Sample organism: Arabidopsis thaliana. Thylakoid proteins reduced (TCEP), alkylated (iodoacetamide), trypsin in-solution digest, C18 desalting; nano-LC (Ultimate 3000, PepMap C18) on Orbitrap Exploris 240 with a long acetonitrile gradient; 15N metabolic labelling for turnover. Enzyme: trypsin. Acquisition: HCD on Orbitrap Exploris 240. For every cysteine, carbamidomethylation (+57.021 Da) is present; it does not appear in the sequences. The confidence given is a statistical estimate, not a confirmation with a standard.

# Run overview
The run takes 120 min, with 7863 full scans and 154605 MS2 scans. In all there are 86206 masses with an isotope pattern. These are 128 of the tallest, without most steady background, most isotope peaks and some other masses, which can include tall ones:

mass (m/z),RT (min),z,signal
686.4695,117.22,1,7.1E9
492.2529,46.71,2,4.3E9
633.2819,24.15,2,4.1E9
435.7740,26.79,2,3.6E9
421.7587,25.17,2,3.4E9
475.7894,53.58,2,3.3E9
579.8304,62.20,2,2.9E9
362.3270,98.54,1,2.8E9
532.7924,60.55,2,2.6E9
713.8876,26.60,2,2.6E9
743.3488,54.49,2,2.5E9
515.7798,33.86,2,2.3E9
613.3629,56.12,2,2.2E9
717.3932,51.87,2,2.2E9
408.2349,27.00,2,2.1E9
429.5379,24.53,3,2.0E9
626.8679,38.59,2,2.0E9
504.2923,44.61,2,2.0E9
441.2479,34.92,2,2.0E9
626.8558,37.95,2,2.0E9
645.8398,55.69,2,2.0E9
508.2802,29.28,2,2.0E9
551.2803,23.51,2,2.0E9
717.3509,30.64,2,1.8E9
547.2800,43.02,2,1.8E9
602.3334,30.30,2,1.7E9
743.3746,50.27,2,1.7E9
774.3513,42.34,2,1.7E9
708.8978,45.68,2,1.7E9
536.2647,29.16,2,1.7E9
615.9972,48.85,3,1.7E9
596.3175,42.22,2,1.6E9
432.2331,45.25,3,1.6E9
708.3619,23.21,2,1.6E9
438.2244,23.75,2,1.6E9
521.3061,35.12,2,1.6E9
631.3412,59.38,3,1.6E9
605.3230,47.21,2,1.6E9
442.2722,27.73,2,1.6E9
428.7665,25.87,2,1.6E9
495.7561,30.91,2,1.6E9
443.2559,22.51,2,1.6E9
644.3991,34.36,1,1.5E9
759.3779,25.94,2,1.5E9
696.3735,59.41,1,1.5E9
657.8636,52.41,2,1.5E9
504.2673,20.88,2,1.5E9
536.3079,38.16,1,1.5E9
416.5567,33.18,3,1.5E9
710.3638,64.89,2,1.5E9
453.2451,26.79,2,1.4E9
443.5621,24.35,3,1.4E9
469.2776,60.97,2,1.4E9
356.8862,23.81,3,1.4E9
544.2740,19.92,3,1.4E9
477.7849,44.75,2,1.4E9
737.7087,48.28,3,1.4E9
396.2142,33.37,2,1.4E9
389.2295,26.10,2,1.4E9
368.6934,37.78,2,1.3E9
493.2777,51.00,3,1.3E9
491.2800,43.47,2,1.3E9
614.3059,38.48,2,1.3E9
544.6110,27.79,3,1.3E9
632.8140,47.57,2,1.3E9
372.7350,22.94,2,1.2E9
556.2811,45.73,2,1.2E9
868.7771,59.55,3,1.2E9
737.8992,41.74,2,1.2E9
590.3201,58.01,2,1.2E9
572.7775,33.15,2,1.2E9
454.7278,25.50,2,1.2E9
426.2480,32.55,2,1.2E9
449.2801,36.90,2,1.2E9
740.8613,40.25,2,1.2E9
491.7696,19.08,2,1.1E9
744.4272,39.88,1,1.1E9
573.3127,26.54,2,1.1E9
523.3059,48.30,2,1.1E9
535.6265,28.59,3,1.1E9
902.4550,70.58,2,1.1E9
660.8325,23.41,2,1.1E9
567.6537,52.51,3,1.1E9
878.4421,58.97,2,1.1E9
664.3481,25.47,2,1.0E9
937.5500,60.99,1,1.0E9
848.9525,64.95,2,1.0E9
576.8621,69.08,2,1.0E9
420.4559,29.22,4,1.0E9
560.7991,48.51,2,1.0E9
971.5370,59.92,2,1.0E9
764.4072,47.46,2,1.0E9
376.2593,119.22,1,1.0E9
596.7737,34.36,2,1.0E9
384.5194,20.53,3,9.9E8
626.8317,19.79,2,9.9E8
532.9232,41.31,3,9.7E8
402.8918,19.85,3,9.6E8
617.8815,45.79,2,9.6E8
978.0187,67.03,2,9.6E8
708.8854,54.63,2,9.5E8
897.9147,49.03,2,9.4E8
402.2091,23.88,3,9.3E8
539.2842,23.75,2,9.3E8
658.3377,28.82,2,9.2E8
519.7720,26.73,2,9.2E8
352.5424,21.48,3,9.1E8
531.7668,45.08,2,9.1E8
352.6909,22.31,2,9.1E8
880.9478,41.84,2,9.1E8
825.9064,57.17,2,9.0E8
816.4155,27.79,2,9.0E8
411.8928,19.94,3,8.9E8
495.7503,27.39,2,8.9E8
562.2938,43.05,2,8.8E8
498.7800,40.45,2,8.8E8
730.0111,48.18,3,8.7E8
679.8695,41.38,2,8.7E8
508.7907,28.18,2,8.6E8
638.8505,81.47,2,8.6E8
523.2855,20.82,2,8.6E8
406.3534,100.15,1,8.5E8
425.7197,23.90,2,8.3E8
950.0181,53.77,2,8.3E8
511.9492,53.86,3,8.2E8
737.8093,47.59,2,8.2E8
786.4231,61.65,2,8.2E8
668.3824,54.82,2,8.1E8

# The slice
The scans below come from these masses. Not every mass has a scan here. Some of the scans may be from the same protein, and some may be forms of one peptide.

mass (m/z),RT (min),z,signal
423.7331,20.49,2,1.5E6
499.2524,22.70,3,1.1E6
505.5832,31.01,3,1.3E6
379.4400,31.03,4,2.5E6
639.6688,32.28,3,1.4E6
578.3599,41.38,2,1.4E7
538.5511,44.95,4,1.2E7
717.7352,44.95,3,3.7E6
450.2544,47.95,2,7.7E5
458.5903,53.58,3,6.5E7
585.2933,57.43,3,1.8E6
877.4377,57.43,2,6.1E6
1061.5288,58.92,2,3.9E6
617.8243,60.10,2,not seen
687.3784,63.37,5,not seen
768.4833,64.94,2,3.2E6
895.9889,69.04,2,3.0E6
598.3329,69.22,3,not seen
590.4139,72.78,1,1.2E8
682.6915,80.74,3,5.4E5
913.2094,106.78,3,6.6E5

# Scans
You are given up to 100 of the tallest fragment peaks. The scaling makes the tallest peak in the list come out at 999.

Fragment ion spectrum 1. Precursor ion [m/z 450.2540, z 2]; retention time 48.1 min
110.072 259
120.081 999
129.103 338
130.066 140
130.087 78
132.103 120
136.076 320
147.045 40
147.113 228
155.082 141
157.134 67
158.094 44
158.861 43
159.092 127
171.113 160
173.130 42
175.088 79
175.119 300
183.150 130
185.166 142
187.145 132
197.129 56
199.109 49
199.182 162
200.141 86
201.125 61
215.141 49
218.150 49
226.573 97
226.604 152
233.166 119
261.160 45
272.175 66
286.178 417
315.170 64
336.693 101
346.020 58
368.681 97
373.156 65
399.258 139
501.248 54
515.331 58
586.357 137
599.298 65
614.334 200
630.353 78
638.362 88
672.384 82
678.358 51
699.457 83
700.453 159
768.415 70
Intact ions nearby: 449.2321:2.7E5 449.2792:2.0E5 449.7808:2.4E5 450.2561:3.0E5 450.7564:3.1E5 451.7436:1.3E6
Labelled peaks: no assignments
Plausible peptides: unassigned

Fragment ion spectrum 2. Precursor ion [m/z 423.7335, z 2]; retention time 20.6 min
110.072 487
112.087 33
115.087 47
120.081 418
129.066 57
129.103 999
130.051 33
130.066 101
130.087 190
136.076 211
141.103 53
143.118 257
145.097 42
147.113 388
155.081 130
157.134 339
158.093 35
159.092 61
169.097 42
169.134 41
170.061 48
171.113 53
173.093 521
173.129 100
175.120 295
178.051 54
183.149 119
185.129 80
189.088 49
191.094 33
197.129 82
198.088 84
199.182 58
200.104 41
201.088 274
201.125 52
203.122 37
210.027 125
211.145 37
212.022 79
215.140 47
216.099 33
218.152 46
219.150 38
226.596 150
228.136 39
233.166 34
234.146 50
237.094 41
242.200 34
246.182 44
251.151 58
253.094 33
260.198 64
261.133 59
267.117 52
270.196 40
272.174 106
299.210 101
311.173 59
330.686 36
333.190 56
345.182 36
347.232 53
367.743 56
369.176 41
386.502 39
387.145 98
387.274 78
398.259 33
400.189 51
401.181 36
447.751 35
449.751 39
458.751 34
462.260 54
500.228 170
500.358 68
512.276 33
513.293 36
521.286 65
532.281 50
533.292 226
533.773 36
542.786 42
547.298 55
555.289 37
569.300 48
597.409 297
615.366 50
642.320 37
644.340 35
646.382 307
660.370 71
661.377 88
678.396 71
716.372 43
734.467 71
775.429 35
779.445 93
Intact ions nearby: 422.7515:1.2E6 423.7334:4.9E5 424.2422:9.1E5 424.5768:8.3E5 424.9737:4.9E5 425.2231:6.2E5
Labelled peaks: {"y1+ +K": 147.113, "y2+ +I": 260.198, "y3+ +S": 347.232, "y4+ +D": 462.260, "y5+ +A": 533.292, "y6+ +I": 646.382, "y7+ +E": 775.429, "b2+ +AE": 201.088, "b5+ +IAD": 500.228, "y1-H2O+": 129.103, "y1-NH3+": 130.087, "a2+": 173.093}
Plausible peptides:
1) AEIADSIK, probability 0.95
Further peaks fit a co-eluting peptide: TKFCHPILVR/3 at m/z 424.24, with y1+ 175.120, y3+ 387.274, y4+ 500.358, y5+ 597.409, y6+ 734.467

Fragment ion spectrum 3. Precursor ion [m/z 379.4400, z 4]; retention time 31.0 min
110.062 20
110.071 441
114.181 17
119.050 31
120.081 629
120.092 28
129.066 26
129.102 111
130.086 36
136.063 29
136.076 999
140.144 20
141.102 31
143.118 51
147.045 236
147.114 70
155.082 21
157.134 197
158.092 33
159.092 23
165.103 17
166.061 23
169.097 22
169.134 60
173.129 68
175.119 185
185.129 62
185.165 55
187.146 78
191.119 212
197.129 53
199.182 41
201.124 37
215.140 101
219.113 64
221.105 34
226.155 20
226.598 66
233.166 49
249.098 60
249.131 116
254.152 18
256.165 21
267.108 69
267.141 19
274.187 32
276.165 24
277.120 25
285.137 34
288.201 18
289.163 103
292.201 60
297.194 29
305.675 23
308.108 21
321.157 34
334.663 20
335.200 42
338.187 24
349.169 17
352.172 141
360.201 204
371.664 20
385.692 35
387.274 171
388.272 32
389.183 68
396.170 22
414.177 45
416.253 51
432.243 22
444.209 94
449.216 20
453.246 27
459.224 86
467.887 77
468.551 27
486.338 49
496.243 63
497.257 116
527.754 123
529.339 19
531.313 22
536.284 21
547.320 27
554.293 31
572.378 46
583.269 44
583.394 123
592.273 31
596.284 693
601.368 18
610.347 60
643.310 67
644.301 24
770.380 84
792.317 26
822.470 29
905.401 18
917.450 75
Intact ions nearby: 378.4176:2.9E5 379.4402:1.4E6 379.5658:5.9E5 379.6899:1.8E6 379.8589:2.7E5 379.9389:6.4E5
Labelled peaks: {"y1+ +R": 175.119, "y3+ +GG": 289.163, "y4+ +A": 360.201, "y5+ +H": 497.257, "y5++": 249.131, "y6+ +I": 610.347, "y6++": 305.675, "y7+ +C": 770.380, "y7++": 385.692, "y8+ +F": 917.450, "y8++": 459.224, "y9++ +H": 527.754, "y9+++": 352.172, "y10++ +E": 592.273, "y11+++ +F": 444.209, "y12+++ +A": 467.887, "b2+ +LA": 185.129, "b7+": 905.401, "y1-NH3+": 158.092, "y10-H2O++": 583.269, "a2+": 157.134, "int. FEH-H2O": 396.170, "int. FEH": 414.177, "imm(H)": 110.071, "imm(F)": 120.081}
Plausible peptides:
1) LAFEHFCIHAGGR, probability 0.99

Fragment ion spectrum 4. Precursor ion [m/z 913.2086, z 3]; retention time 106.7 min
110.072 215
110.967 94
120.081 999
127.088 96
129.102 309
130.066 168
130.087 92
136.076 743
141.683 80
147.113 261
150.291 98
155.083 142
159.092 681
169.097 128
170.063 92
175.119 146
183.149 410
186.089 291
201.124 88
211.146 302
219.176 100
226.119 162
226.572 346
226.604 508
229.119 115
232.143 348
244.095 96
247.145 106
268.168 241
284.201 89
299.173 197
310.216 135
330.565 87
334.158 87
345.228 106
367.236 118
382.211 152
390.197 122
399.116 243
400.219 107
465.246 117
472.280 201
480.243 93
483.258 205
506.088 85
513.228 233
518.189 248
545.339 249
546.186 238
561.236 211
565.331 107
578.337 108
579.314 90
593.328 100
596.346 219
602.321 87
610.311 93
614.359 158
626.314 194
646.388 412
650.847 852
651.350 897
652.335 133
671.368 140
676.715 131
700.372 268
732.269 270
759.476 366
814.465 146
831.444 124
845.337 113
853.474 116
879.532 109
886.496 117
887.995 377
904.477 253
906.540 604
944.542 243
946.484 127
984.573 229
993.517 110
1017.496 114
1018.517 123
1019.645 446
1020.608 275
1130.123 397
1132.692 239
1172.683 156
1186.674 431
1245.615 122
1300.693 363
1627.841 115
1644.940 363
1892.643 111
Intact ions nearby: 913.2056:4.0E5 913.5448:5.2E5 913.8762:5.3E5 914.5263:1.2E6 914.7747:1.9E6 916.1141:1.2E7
Labelled peaks: {"y1+ +R": 175.119, "y2+ +G": 232.143, "y3+ +I": 345.228, "y5+ +SL": 545.339, "y6+ +T": 646.388, "y7+ +L": 759.476, "y8+ +F": 906.540, "y10+ +LL": 1132.692, "y15+": 1644.940, "b2+ +AN": 186.089, "b3+ +I": 299.173, "b4+ +T": 400.219, "b6+ +TI": 614.359, "b7+ +G": 671.368, "y15-NH3++": 814.465, "b4-H2O+": 382.211, "b5-H2O+": 483.258, "b6-H2O+": 596.346, "b12-H2O+": 1172.683, "int. IGP": 268.168, "int. PLV": 310.216, "int. GPLV": 367.236, "int. PASEQL": 626.314, "imm(F)": 120.081}
Plausible peptides:
1) ANITTIGPLVLPASEQLLFLTSLIGR, probability 0.99

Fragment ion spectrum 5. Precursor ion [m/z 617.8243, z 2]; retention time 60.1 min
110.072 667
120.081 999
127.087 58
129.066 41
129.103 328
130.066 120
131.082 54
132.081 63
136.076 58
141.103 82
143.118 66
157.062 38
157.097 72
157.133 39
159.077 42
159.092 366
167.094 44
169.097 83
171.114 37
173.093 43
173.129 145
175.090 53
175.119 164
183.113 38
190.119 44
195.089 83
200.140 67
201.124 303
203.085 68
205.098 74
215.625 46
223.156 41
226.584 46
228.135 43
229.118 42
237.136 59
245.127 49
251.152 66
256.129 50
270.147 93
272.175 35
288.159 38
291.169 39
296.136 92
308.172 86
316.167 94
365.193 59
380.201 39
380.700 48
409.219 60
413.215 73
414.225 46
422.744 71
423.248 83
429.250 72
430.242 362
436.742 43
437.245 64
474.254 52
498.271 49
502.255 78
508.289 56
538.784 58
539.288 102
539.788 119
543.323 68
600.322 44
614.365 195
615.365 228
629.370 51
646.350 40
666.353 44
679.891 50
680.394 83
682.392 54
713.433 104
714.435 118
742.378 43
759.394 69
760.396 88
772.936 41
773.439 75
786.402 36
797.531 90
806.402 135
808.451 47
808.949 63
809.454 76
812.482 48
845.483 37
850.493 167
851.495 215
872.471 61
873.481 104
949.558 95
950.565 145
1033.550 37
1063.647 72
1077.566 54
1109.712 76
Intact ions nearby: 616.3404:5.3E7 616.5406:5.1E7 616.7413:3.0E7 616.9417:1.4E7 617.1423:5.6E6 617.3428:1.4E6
Labelled peaks: no assignments
Plausible peptides: no peptide assigned

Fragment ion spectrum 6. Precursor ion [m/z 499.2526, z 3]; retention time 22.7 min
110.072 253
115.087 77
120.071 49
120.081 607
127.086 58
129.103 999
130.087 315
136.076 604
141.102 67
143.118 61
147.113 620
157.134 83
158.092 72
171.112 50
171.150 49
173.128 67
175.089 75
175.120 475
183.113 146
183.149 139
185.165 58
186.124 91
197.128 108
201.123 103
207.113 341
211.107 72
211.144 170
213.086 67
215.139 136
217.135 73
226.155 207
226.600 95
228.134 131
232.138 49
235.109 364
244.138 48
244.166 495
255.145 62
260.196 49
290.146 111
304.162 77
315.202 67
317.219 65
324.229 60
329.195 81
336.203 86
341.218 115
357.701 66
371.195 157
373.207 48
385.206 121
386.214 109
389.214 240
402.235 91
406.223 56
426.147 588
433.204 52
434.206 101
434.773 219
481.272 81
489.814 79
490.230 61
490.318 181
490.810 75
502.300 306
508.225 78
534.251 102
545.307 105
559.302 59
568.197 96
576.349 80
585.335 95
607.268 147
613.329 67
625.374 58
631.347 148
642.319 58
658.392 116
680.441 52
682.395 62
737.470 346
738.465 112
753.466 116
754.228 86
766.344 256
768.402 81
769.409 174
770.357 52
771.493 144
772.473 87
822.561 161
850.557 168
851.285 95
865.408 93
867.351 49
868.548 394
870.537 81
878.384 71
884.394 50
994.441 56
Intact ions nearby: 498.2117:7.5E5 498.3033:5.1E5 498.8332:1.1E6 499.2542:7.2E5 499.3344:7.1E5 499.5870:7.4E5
Labelled peaks: {"y1+ +R": 175.120, "y2+ +D": 290.146, "y3+ +V": 389.214, "y4+ +I": 502.300, "y5+ +E": 631.347, "b3+ +VVH": 336.203, "b7+": 766.344, "b8+ +V": 865.408, "b8++": 433.204, "b9+ +E": 994.441, "y1-NH3+": 158.092, "y5-H2O+": 613.329, "a2+": 171.150, "imm(H)": 110.072}
Plausible peptides:
1) VVHQ(+0.98)EGDVEIVDR, probability 0.95

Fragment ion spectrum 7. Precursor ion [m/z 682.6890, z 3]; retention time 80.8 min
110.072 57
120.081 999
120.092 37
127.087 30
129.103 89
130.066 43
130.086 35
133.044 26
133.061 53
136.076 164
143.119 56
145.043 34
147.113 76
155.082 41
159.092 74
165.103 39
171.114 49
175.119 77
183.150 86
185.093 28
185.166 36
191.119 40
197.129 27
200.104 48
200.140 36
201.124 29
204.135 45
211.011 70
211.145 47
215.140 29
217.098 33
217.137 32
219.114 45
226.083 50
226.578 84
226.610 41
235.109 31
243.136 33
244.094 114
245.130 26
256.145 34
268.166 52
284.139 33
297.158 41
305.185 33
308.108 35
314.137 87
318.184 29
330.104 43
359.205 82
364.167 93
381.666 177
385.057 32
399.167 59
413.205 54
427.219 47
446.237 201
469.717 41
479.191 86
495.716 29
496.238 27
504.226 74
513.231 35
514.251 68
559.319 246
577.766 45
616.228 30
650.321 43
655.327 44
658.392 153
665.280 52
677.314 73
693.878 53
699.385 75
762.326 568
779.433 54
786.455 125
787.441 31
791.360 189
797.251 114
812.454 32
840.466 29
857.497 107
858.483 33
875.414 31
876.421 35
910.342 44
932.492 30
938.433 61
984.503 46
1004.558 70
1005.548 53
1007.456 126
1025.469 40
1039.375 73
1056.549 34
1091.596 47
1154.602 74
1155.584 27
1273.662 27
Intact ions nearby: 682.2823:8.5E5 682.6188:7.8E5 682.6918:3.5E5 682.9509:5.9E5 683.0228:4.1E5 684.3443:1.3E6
Labelled peaks: {"y1+ +K": 147.113, "y2+ +G": 204.135, "y3+ +T": 305.185, "y12+": 1273.662, "y13++ +L": 693.878, "b2+ +EN": 244.094, "y1-H2O+": 129.103, "y1-NH3+": 130.086, "y4-NH3++": 201.124, "b2-H2O+": 226.083, "int. VFA": 318.184, "imm(H)": 110.072, "imm(F)": 120.081, "imm(C(cam))": 133.044}
Plausible peptides:
1) ENVFAVLCSTLSHAVLTGK, probability 0.90

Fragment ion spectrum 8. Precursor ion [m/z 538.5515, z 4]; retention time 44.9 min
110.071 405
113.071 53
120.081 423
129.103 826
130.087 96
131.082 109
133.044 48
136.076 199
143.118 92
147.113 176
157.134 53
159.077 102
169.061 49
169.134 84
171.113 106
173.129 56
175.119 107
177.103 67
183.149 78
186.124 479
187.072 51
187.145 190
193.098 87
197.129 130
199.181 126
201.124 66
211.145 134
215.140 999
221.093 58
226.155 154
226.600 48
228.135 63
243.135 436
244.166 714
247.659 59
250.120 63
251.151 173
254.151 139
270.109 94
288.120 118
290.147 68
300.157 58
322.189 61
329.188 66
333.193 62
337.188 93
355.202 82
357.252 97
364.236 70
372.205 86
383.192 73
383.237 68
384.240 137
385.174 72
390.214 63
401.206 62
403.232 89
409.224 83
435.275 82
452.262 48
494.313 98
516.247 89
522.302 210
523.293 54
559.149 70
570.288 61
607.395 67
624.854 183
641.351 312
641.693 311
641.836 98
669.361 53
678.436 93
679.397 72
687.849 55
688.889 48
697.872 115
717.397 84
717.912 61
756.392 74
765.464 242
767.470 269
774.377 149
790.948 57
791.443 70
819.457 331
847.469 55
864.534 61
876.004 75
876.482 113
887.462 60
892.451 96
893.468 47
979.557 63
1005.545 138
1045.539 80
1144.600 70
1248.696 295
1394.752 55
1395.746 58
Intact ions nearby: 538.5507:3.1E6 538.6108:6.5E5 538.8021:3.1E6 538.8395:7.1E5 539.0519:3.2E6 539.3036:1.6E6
Labelled peaks: {"y1+ +K": 147.113, "y2+ +P": 244.166, "y3+ +I": 357.252, "y4+ +H": 494.313, "y4++": 247.659, "y5+ +I": 607.395, "y6+ +A": 678.436, "y7+ +S": 765.464, "y7++": 383.237, "y8+ +V": 864.534, "y9+ +D": 979.557, "y12+ +PTA": 1248.696, "y12++": 624.854, "y15++ +FGK": 790.948, "y16++ +G": 819.457, "y17++ +I": 876.004, "b2+ +LE": 243.135, "b3+ +G": 300.157, "b4+ +T": 401.206, "y1-H2O+": 129.103, "y1-NH3+": 130.087, "y2-H2O+": 226.155, "b4-H2O+": 383.192, "a2+": 215.140, "int. EGT-H2O": 270.109, "int. EGT": 288.120, "int. AIH": 322.189, "int. FGK": 333.193, "int. IHI": 364.236, "int. PTAD": 385.174, "int. GFGK": 390.214, "int. SAIH": 409.224, "int. AIHI": 435.275, "imm(H)": 110.071, "imm(F)": 120.081, "y15++ 13C": 791.443}
Plausible peptides:
1) LEGTIGFGKPTADVSAIHIPK, probability 0.99

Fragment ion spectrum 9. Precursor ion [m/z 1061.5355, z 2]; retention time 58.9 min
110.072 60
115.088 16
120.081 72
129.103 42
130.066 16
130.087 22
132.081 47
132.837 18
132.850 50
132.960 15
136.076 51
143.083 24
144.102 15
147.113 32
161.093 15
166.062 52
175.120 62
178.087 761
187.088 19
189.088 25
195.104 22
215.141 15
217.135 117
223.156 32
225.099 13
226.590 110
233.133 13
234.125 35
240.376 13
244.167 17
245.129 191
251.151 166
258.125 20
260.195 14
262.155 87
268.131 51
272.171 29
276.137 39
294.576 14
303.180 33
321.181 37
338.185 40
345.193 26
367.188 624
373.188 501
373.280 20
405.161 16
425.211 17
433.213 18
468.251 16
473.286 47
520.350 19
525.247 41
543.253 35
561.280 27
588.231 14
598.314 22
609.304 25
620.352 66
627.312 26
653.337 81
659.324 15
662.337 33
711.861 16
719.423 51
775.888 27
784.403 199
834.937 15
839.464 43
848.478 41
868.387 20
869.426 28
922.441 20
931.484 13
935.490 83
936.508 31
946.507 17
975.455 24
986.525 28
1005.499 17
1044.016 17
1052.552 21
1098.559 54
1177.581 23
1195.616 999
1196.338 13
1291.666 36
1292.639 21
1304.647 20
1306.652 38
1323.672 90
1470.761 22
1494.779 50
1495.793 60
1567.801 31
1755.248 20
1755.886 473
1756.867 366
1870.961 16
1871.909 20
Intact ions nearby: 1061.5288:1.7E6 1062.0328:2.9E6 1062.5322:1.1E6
Labelled peaks: {"y1+ +K": 147.113, "y2+ +I": 260.195, "y3+ +L": 373.280, "y4+ +F": 520.350, "y12+": 1494.779, "y16+": 1870.961, "b2+ +LH": 251.151, "b3+ +S": 338.185, "b4+ +S": 425.211, "b6+ +TT": 627.312, "y1-H2O+": 129.103, "y1-NH3+": 130.087, "b6-H2O+": 609.304, "b16-H2O++": 922.441, "a2+": 223.156, "imm(H)": 110.072, "imm(F)": 120.081, "y12+ 13C": 1495.793}
Plausible peptides:
1) LHSSTTPFLENNMEFLIK isolated at M+1, probability 0.25
2) LHSSTTPFLEN(+0.98)NMEFLIK, probability 0.20
3) LHSSTTPFLENN(+0.98)MEFLIK, probability 0.15
The extra dalton could be deamidation or an isotope peak.

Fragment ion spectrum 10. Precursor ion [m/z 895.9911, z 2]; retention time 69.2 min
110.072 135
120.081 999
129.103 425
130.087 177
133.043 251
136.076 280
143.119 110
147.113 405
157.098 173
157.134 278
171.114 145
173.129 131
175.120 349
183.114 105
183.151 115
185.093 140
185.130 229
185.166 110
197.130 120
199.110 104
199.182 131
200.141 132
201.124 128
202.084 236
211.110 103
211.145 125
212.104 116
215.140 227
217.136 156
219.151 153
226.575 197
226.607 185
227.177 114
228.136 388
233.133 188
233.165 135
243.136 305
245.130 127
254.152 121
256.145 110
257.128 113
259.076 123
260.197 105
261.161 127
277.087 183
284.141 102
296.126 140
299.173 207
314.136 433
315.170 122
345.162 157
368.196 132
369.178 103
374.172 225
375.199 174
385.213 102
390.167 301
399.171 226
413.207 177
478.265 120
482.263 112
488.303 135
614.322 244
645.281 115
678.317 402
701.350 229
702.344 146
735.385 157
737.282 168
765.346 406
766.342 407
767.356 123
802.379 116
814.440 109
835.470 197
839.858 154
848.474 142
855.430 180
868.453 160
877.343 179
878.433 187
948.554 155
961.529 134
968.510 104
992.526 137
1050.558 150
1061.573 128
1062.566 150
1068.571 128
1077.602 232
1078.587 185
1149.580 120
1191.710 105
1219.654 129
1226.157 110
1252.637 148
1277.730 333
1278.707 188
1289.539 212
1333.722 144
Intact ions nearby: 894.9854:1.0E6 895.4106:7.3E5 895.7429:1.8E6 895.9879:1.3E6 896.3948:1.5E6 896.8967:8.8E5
Labelled peaks: {"y1+ +R": 175.120, "y3+ +AE": 375.199, "y7+": 835.470, "y8+ +L": 948.554, "y9+ +E": 1077.602, "y11+ +SL": 1277.730, "b2+ +LN": 228.136, "b3+ +A": 299.173, "b2-NH3+": 211.110, "b4-H2O+": 368.196, "b4-NH3+": 369.178, "a2+": 200.141, "imm(F)": 120.081}
Plausible peptides:
1) LNASQSLELSFIIAER, probability 0.99

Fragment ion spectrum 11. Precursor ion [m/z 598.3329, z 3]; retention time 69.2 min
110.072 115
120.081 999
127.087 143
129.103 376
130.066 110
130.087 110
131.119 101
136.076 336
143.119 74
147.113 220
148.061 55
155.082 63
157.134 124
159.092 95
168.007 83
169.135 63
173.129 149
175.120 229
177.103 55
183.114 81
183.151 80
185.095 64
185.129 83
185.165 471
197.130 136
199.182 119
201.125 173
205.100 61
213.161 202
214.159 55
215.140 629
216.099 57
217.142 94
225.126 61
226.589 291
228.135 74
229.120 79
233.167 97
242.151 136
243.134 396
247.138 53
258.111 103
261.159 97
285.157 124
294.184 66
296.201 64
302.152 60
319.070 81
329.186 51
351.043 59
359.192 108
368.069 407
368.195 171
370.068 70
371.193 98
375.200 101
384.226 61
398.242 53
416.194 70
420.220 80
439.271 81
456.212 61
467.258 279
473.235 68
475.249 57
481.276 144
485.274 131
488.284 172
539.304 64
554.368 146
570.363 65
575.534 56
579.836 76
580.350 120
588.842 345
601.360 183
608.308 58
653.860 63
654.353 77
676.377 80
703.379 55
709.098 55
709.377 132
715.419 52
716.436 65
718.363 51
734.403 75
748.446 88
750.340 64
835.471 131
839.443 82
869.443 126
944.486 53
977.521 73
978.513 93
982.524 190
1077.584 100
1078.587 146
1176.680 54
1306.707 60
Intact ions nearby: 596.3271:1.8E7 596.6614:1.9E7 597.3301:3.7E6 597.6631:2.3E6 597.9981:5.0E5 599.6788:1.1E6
Labelled peaks: {"y1+ +R": 175.120, "y3+ +AE": 375.200, "y4+ +I": 488.284, "y5+ +I": 601.360, "y6+ +F": 748.446, "y7+ +S": 835.471, "y9+ +EL": 1077.584, "y9++": 539.304, "y12++ +QSL": 703.379, "y15++ +NAS": 839.443, "b2+ +LN": 228.135, "b4-H2O+": 368.195, "imm(F)": 120.081, "y9+ 13C": 1078.587}
Plausible peptides:
1) LNASQSLELSFIIAER isolated at M+2, probability 0.95

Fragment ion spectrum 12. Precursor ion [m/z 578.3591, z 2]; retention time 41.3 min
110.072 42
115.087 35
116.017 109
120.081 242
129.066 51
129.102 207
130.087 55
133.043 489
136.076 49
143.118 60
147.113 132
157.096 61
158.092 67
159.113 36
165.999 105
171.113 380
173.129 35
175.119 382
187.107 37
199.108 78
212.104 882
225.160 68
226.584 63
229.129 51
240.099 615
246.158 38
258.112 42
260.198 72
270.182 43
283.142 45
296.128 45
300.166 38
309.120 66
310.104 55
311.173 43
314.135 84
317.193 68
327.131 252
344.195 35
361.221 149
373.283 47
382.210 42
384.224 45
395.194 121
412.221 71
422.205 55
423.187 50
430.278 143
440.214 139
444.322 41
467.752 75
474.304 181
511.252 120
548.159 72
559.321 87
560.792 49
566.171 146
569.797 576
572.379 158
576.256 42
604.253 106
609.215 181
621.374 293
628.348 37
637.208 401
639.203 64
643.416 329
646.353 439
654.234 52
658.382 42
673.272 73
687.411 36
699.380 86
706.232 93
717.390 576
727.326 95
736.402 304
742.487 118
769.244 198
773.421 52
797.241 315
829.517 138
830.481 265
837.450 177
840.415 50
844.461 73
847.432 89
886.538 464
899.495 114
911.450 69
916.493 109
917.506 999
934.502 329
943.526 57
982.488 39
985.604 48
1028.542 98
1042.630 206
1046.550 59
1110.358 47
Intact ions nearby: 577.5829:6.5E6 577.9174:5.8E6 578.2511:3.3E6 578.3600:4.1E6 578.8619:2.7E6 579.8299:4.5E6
Labelled peaks: {"y1+ +K": 147.113, "y2+ +I": 260.198, "y3+ +I": 373.283, "y4+ +A": 444.322, "y6+ +GA": 572.379, "y7+ +A": 643.416, "y8+ +V": 742.487, "y9+ +S": 829.517, "y10+ +G": 886.538, "y11+ +V": 985.604, "y12+ +G": 1042.630, "b2+ +IG": 171.113, "b3+ +V": 270.182, "y1-H2O+": 129.102, "y1-NH3+": 130.087, "a2+": 143.118}
Plausible peptides:
1) IGVGSVAGAAIIK, probability 0.99

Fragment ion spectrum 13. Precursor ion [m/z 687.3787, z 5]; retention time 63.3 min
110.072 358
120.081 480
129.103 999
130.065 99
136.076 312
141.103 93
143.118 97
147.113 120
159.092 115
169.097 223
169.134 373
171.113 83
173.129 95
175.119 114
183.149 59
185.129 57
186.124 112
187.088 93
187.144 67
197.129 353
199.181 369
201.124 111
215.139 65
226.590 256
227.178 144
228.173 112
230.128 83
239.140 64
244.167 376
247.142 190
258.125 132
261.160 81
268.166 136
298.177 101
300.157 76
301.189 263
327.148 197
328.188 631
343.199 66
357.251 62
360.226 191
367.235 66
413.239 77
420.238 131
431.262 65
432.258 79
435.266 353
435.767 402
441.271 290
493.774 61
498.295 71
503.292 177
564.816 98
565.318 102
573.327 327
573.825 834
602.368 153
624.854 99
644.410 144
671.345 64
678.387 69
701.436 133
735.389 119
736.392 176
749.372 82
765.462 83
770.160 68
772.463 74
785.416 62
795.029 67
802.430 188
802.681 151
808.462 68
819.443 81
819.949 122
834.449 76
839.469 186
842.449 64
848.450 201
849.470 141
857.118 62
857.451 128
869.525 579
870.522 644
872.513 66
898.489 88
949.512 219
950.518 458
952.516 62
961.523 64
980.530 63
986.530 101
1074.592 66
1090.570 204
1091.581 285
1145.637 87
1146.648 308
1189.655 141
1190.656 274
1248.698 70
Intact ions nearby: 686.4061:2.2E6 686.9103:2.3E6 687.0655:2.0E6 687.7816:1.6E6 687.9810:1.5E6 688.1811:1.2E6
Compared with scan 8, this peptide measures about 1281.68 Da heavier. Shared peaks include scan 8's y1+, y2+, y3+, y7+, y12+ and y12++.
Labelled peaks: {"y1+ +K": 147.113, "y2+ +P": 244.167, "y3+ +I": 357.251, "y7+": 765.462, "y12+": 1248.698, "y12++": 624.854, "b2+ +VK": 228.173, "b3+ +D": 343.199, "b16++": 898.489, "b24+++": 857.118, "b28+++": 980.530, "y1-H2O+": 129.103, "b8-H2O+": 950.518, "imm(H)": 110.072, "imm(F)": 120.081, "b24+++ 13C": 857.451}
Plausible peptides:
1) VKDFIHDIGEKLEGTIGFGKPTADVSAIHIPK, probability 0.90
Further peaks fit a co-eluting peptide: KLEVTLGEYGVPAVVAAVSR/3 at m/z 686.73, with y1+ 175.119, y4+ 432.258, y5+ 503.292, y6+ 602.368, y7+ 701.436, y9+ 869.525, b11+ 1189.655

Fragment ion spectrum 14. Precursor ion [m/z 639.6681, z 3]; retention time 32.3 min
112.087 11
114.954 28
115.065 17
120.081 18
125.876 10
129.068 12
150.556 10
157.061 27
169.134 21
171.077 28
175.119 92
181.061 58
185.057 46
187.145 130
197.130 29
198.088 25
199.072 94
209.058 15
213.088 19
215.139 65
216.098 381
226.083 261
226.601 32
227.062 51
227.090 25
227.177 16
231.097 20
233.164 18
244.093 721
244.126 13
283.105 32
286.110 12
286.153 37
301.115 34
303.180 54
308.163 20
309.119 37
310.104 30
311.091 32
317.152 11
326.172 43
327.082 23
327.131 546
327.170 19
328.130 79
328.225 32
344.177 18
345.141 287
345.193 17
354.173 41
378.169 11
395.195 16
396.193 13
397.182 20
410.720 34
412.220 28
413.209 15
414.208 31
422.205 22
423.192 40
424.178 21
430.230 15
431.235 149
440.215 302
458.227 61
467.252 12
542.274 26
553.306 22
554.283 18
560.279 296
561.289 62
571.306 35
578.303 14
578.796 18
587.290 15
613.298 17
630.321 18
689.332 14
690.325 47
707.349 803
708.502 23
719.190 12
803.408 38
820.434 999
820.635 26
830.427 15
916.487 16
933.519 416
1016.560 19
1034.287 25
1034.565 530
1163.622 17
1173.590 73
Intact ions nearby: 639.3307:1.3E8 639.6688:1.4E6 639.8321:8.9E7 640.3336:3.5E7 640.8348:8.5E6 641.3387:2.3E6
Labelled peaks: {"y1+ +R": 175.119, "y3++ +GM(+31.99)": 198.088, "y6+ +IQA": 707.349, "y7+ +L": 820.434, "y7++": 410.720, "y8+ +I": 933.519, "y9+ +T": 1034.565, "y10++ +A": 553.306, "y6-NH3+": 690.325, "y7-NH3+": 803.408, "y8-NH3+": 916.487, "y9-H2O+": 1016.560, "a3+": 308.163, "int. TI-CO": 187.145, "int. TI-H2O": 197.130, "int. TE-H2O": 213.088, "int. TI": 215.139, "int. IL": 227.177, "int. TE": 231.097, "int. TIL": 328.225, "imm(R-NH3)": 112.087, "imm(F)": 120.081}
Plausible peptides:
1) AYTELFSATILIQAGM(+31.99)R, probability 0.40

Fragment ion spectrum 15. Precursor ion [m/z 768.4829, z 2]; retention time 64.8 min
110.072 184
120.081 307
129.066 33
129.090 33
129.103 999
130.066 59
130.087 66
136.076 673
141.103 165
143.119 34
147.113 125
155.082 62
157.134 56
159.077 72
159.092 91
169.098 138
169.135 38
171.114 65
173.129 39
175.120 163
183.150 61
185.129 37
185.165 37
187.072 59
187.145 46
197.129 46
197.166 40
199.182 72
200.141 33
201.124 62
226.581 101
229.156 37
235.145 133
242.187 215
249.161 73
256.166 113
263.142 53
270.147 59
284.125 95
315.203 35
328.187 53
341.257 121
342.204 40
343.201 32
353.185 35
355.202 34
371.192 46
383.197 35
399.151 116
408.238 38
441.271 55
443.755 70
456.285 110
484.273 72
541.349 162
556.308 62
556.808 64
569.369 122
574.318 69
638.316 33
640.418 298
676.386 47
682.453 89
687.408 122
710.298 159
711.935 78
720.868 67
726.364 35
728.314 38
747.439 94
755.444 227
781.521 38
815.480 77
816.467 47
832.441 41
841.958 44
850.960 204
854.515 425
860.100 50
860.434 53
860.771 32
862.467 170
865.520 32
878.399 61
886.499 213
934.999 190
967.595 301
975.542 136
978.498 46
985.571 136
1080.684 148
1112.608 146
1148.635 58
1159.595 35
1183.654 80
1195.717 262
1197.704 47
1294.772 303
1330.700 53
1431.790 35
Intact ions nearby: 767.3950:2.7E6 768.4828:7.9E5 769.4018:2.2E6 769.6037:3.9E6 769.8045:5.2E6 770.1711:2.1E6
Labelled peaks: {"y1+ +R": 175.120, "y5+": 541.349, "y6+ +V": 640.418, "y7+ +D": 755.444, "y8+ +V": 854.515, "y9+ +I": 967.595, "y10+ +L": 1080.684, "y11+ +D": 1195.717, "y12+ +V": 1294.772, "y13++ +K": 711.935, "b2+ +IK": 242.187, "b3+ +V": 341.257, "b4+ +D": 456.285, "b5+ +L": 569.369, "b6+ +I": 682.453, "b7+ +V": 781.521, "int. VDL": 328.187, "int. DLI": 342.204, "int. KVD": 343.201, "int. VDLI": 441.271}
Plausible peptides:
1) IKVDLIVDVPVLGR, probability 0.99

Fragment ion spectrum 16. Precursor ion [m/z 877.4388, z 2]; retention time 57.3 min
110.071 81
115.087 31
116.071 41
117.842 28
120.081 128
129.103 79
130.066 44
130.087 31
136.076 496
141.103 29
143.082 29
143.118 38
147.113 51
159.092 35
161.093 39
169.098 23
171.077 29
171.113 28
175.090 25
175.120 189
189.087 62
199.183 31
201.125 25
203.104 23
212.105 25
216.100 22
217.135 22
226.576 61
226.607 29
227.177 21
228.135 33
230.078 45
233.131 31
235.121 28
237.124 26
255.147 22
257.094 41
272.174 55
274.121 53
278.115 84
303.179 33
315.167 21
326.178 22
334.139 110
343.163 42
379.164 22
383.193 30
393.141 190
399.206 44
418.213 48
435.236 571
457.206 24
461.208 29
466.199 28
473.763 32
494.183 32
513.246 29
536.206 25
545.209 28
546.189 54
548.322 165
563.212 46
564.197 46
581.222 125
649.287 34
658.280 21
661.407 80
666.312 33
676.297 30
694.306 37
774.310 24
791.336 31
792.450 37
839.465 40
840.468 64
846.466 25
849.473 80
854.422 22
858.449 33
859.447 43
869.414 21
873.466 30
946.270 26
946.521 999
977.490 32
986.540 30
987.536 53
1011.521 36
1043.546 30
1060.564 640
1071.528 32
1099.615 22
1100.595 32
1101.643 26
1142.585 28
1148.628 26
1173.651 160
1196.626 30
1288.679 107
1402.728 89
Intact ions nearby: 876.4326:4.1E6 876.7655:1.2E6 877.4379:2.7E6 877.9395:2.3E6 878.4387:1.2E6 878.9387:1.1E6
Labelled peaks: {"y1+ +R": 175.120, "y3+ +PY": 435.236, "y4+ +I": 548.322, "y5+ +I": 661.407, "y6+ +M": 792.450, "y7+ +G": 849.473, "y8+ +P": 946.521, "y8++": 473.763, "y9+ +N": 1060.564, "y10+ +I": 1173.651, "y11+ +D": 1288.679, "y12+ +N": 1402.728, "b2+ +ST": 189.087, "b4+ +YN": 466.199, "b5+ +D": 581.222, "b6+ +I": 694.306, "y3-NH3+": 418.213, "y9-NH3+": 1043.546, "b2-H2O+": 171.077, "b3-H2O+": 334.139, "b5-H2O+": 563.212, "b5-NH3+": 564.197, "b6-H2O+": 676.297, "a2+": 161.093, "a6+": 666.312, "int. II-CO": 199.183, "int. NP": 212.105, "int. II": 227.177, "int. IN": 228.135, "int. ND": 230.078, "int. YN": 278.115, "int. NDI": 343.163, "int. TYN": 379.164, "int. YND": 393.141, "int. PGMI": 399.206, "int. NDIN": 457.206, "imm(Y)": 136.076}
Plausible peptides:
1) STYNDINPGMIIPYR, probability 0.99

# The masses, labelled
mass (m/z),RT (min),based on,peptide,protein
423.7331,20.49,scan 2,AEIADSIK,hypothetical protein (A0A7G2EKA0)
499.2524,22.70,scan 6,VVHQ(+0.98)EGDVEIVDR,hypothetical protein (A0A7G2EKA0)
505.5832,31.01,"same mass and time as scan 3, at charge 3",LAFEHFCIHAGGR,CUT1 (or a close relative)
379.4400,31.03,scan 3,LAFEHFCIHAGGR,CUT1 (or a close relative)
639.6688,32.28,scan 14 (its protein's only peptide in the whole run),AYTELFSATILIQAGM(+31.99)R (only a guess),"XI-B, if the peptide is right (rests on one peptide)"
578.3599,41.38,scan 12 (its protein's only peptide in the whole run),IGVGSVAGAAIIK,hypothetical protein (A0A384LLN1) (rests on one peptide)
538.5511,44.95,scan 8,LEGTIGFGKPTADVSAIHIPK,hypothetical protein (A0A7G2EKA0)
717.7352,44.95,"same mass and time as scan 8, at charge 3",LEGTIGFGKPTADVSAIHIPK,hypothetical protein (A0A7G2EKA0)
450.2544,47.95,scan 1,unassigned,-
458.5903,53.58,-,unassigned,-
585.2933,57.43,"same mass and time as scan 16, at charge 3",STYNDINPGMIIPYR,hypothetical protein (A0A7G2EKA0)
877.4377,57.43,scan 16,STYNDINPGMIIPYR,hypothetical protein (A0A7G2EKA0)
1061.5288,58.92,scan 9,LHSSTTPFLENNMEFLIK isolated at M+1 (only a guess),"TIF3H1, if the peptide is right"
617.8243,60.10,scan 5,unassigned,-
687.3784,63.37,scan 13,VKDFIHDIGEKLEGTIGFGKPTADVSAIHIPK,hypothetical protein (A0A7G2EKA0)
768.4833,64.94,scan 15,IKVDLIVDVPVLGR,hypothetical protein (A0A7G2EKA0)
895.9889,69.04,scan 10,LNASQSLELSFIIAER,Phospho-2-dehydro-3-deoxyheptonate aldolase (Q9SK84)
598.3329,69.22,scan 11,LNASQSLELSFIIAER isolated at M+2,Phospho-2-dehydro-3-deoxyheptonate aldolase (Q9SK84)
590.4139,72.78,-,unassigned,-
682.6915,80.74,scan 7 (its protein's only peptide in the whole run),ENVFAVLCSTLSHAVLTGK,SMEK1 (rests on one peptide)
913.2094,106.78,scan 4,ANITTIGPLVLPASEQLLFLTSLIGR,CUT1

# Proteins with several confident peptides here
- Scans 2, 6, 8, 13, 15 and 16: 6 peptides of hypothetical protein (AT9943_LOCUS9383, A0A7G2EKA0). These scans cover residues 14-26, 46-77, 147-175 and 244-251 of its 335 residues.
- Scans 3 and 4: 2 peptides of 3-ketoacyl-CoA synthase 6 (CUT1, Q9XF43). These scans cover residues 343-368 and 384-396 of its 497 residues. 1 of the peptides could also come from a close relative.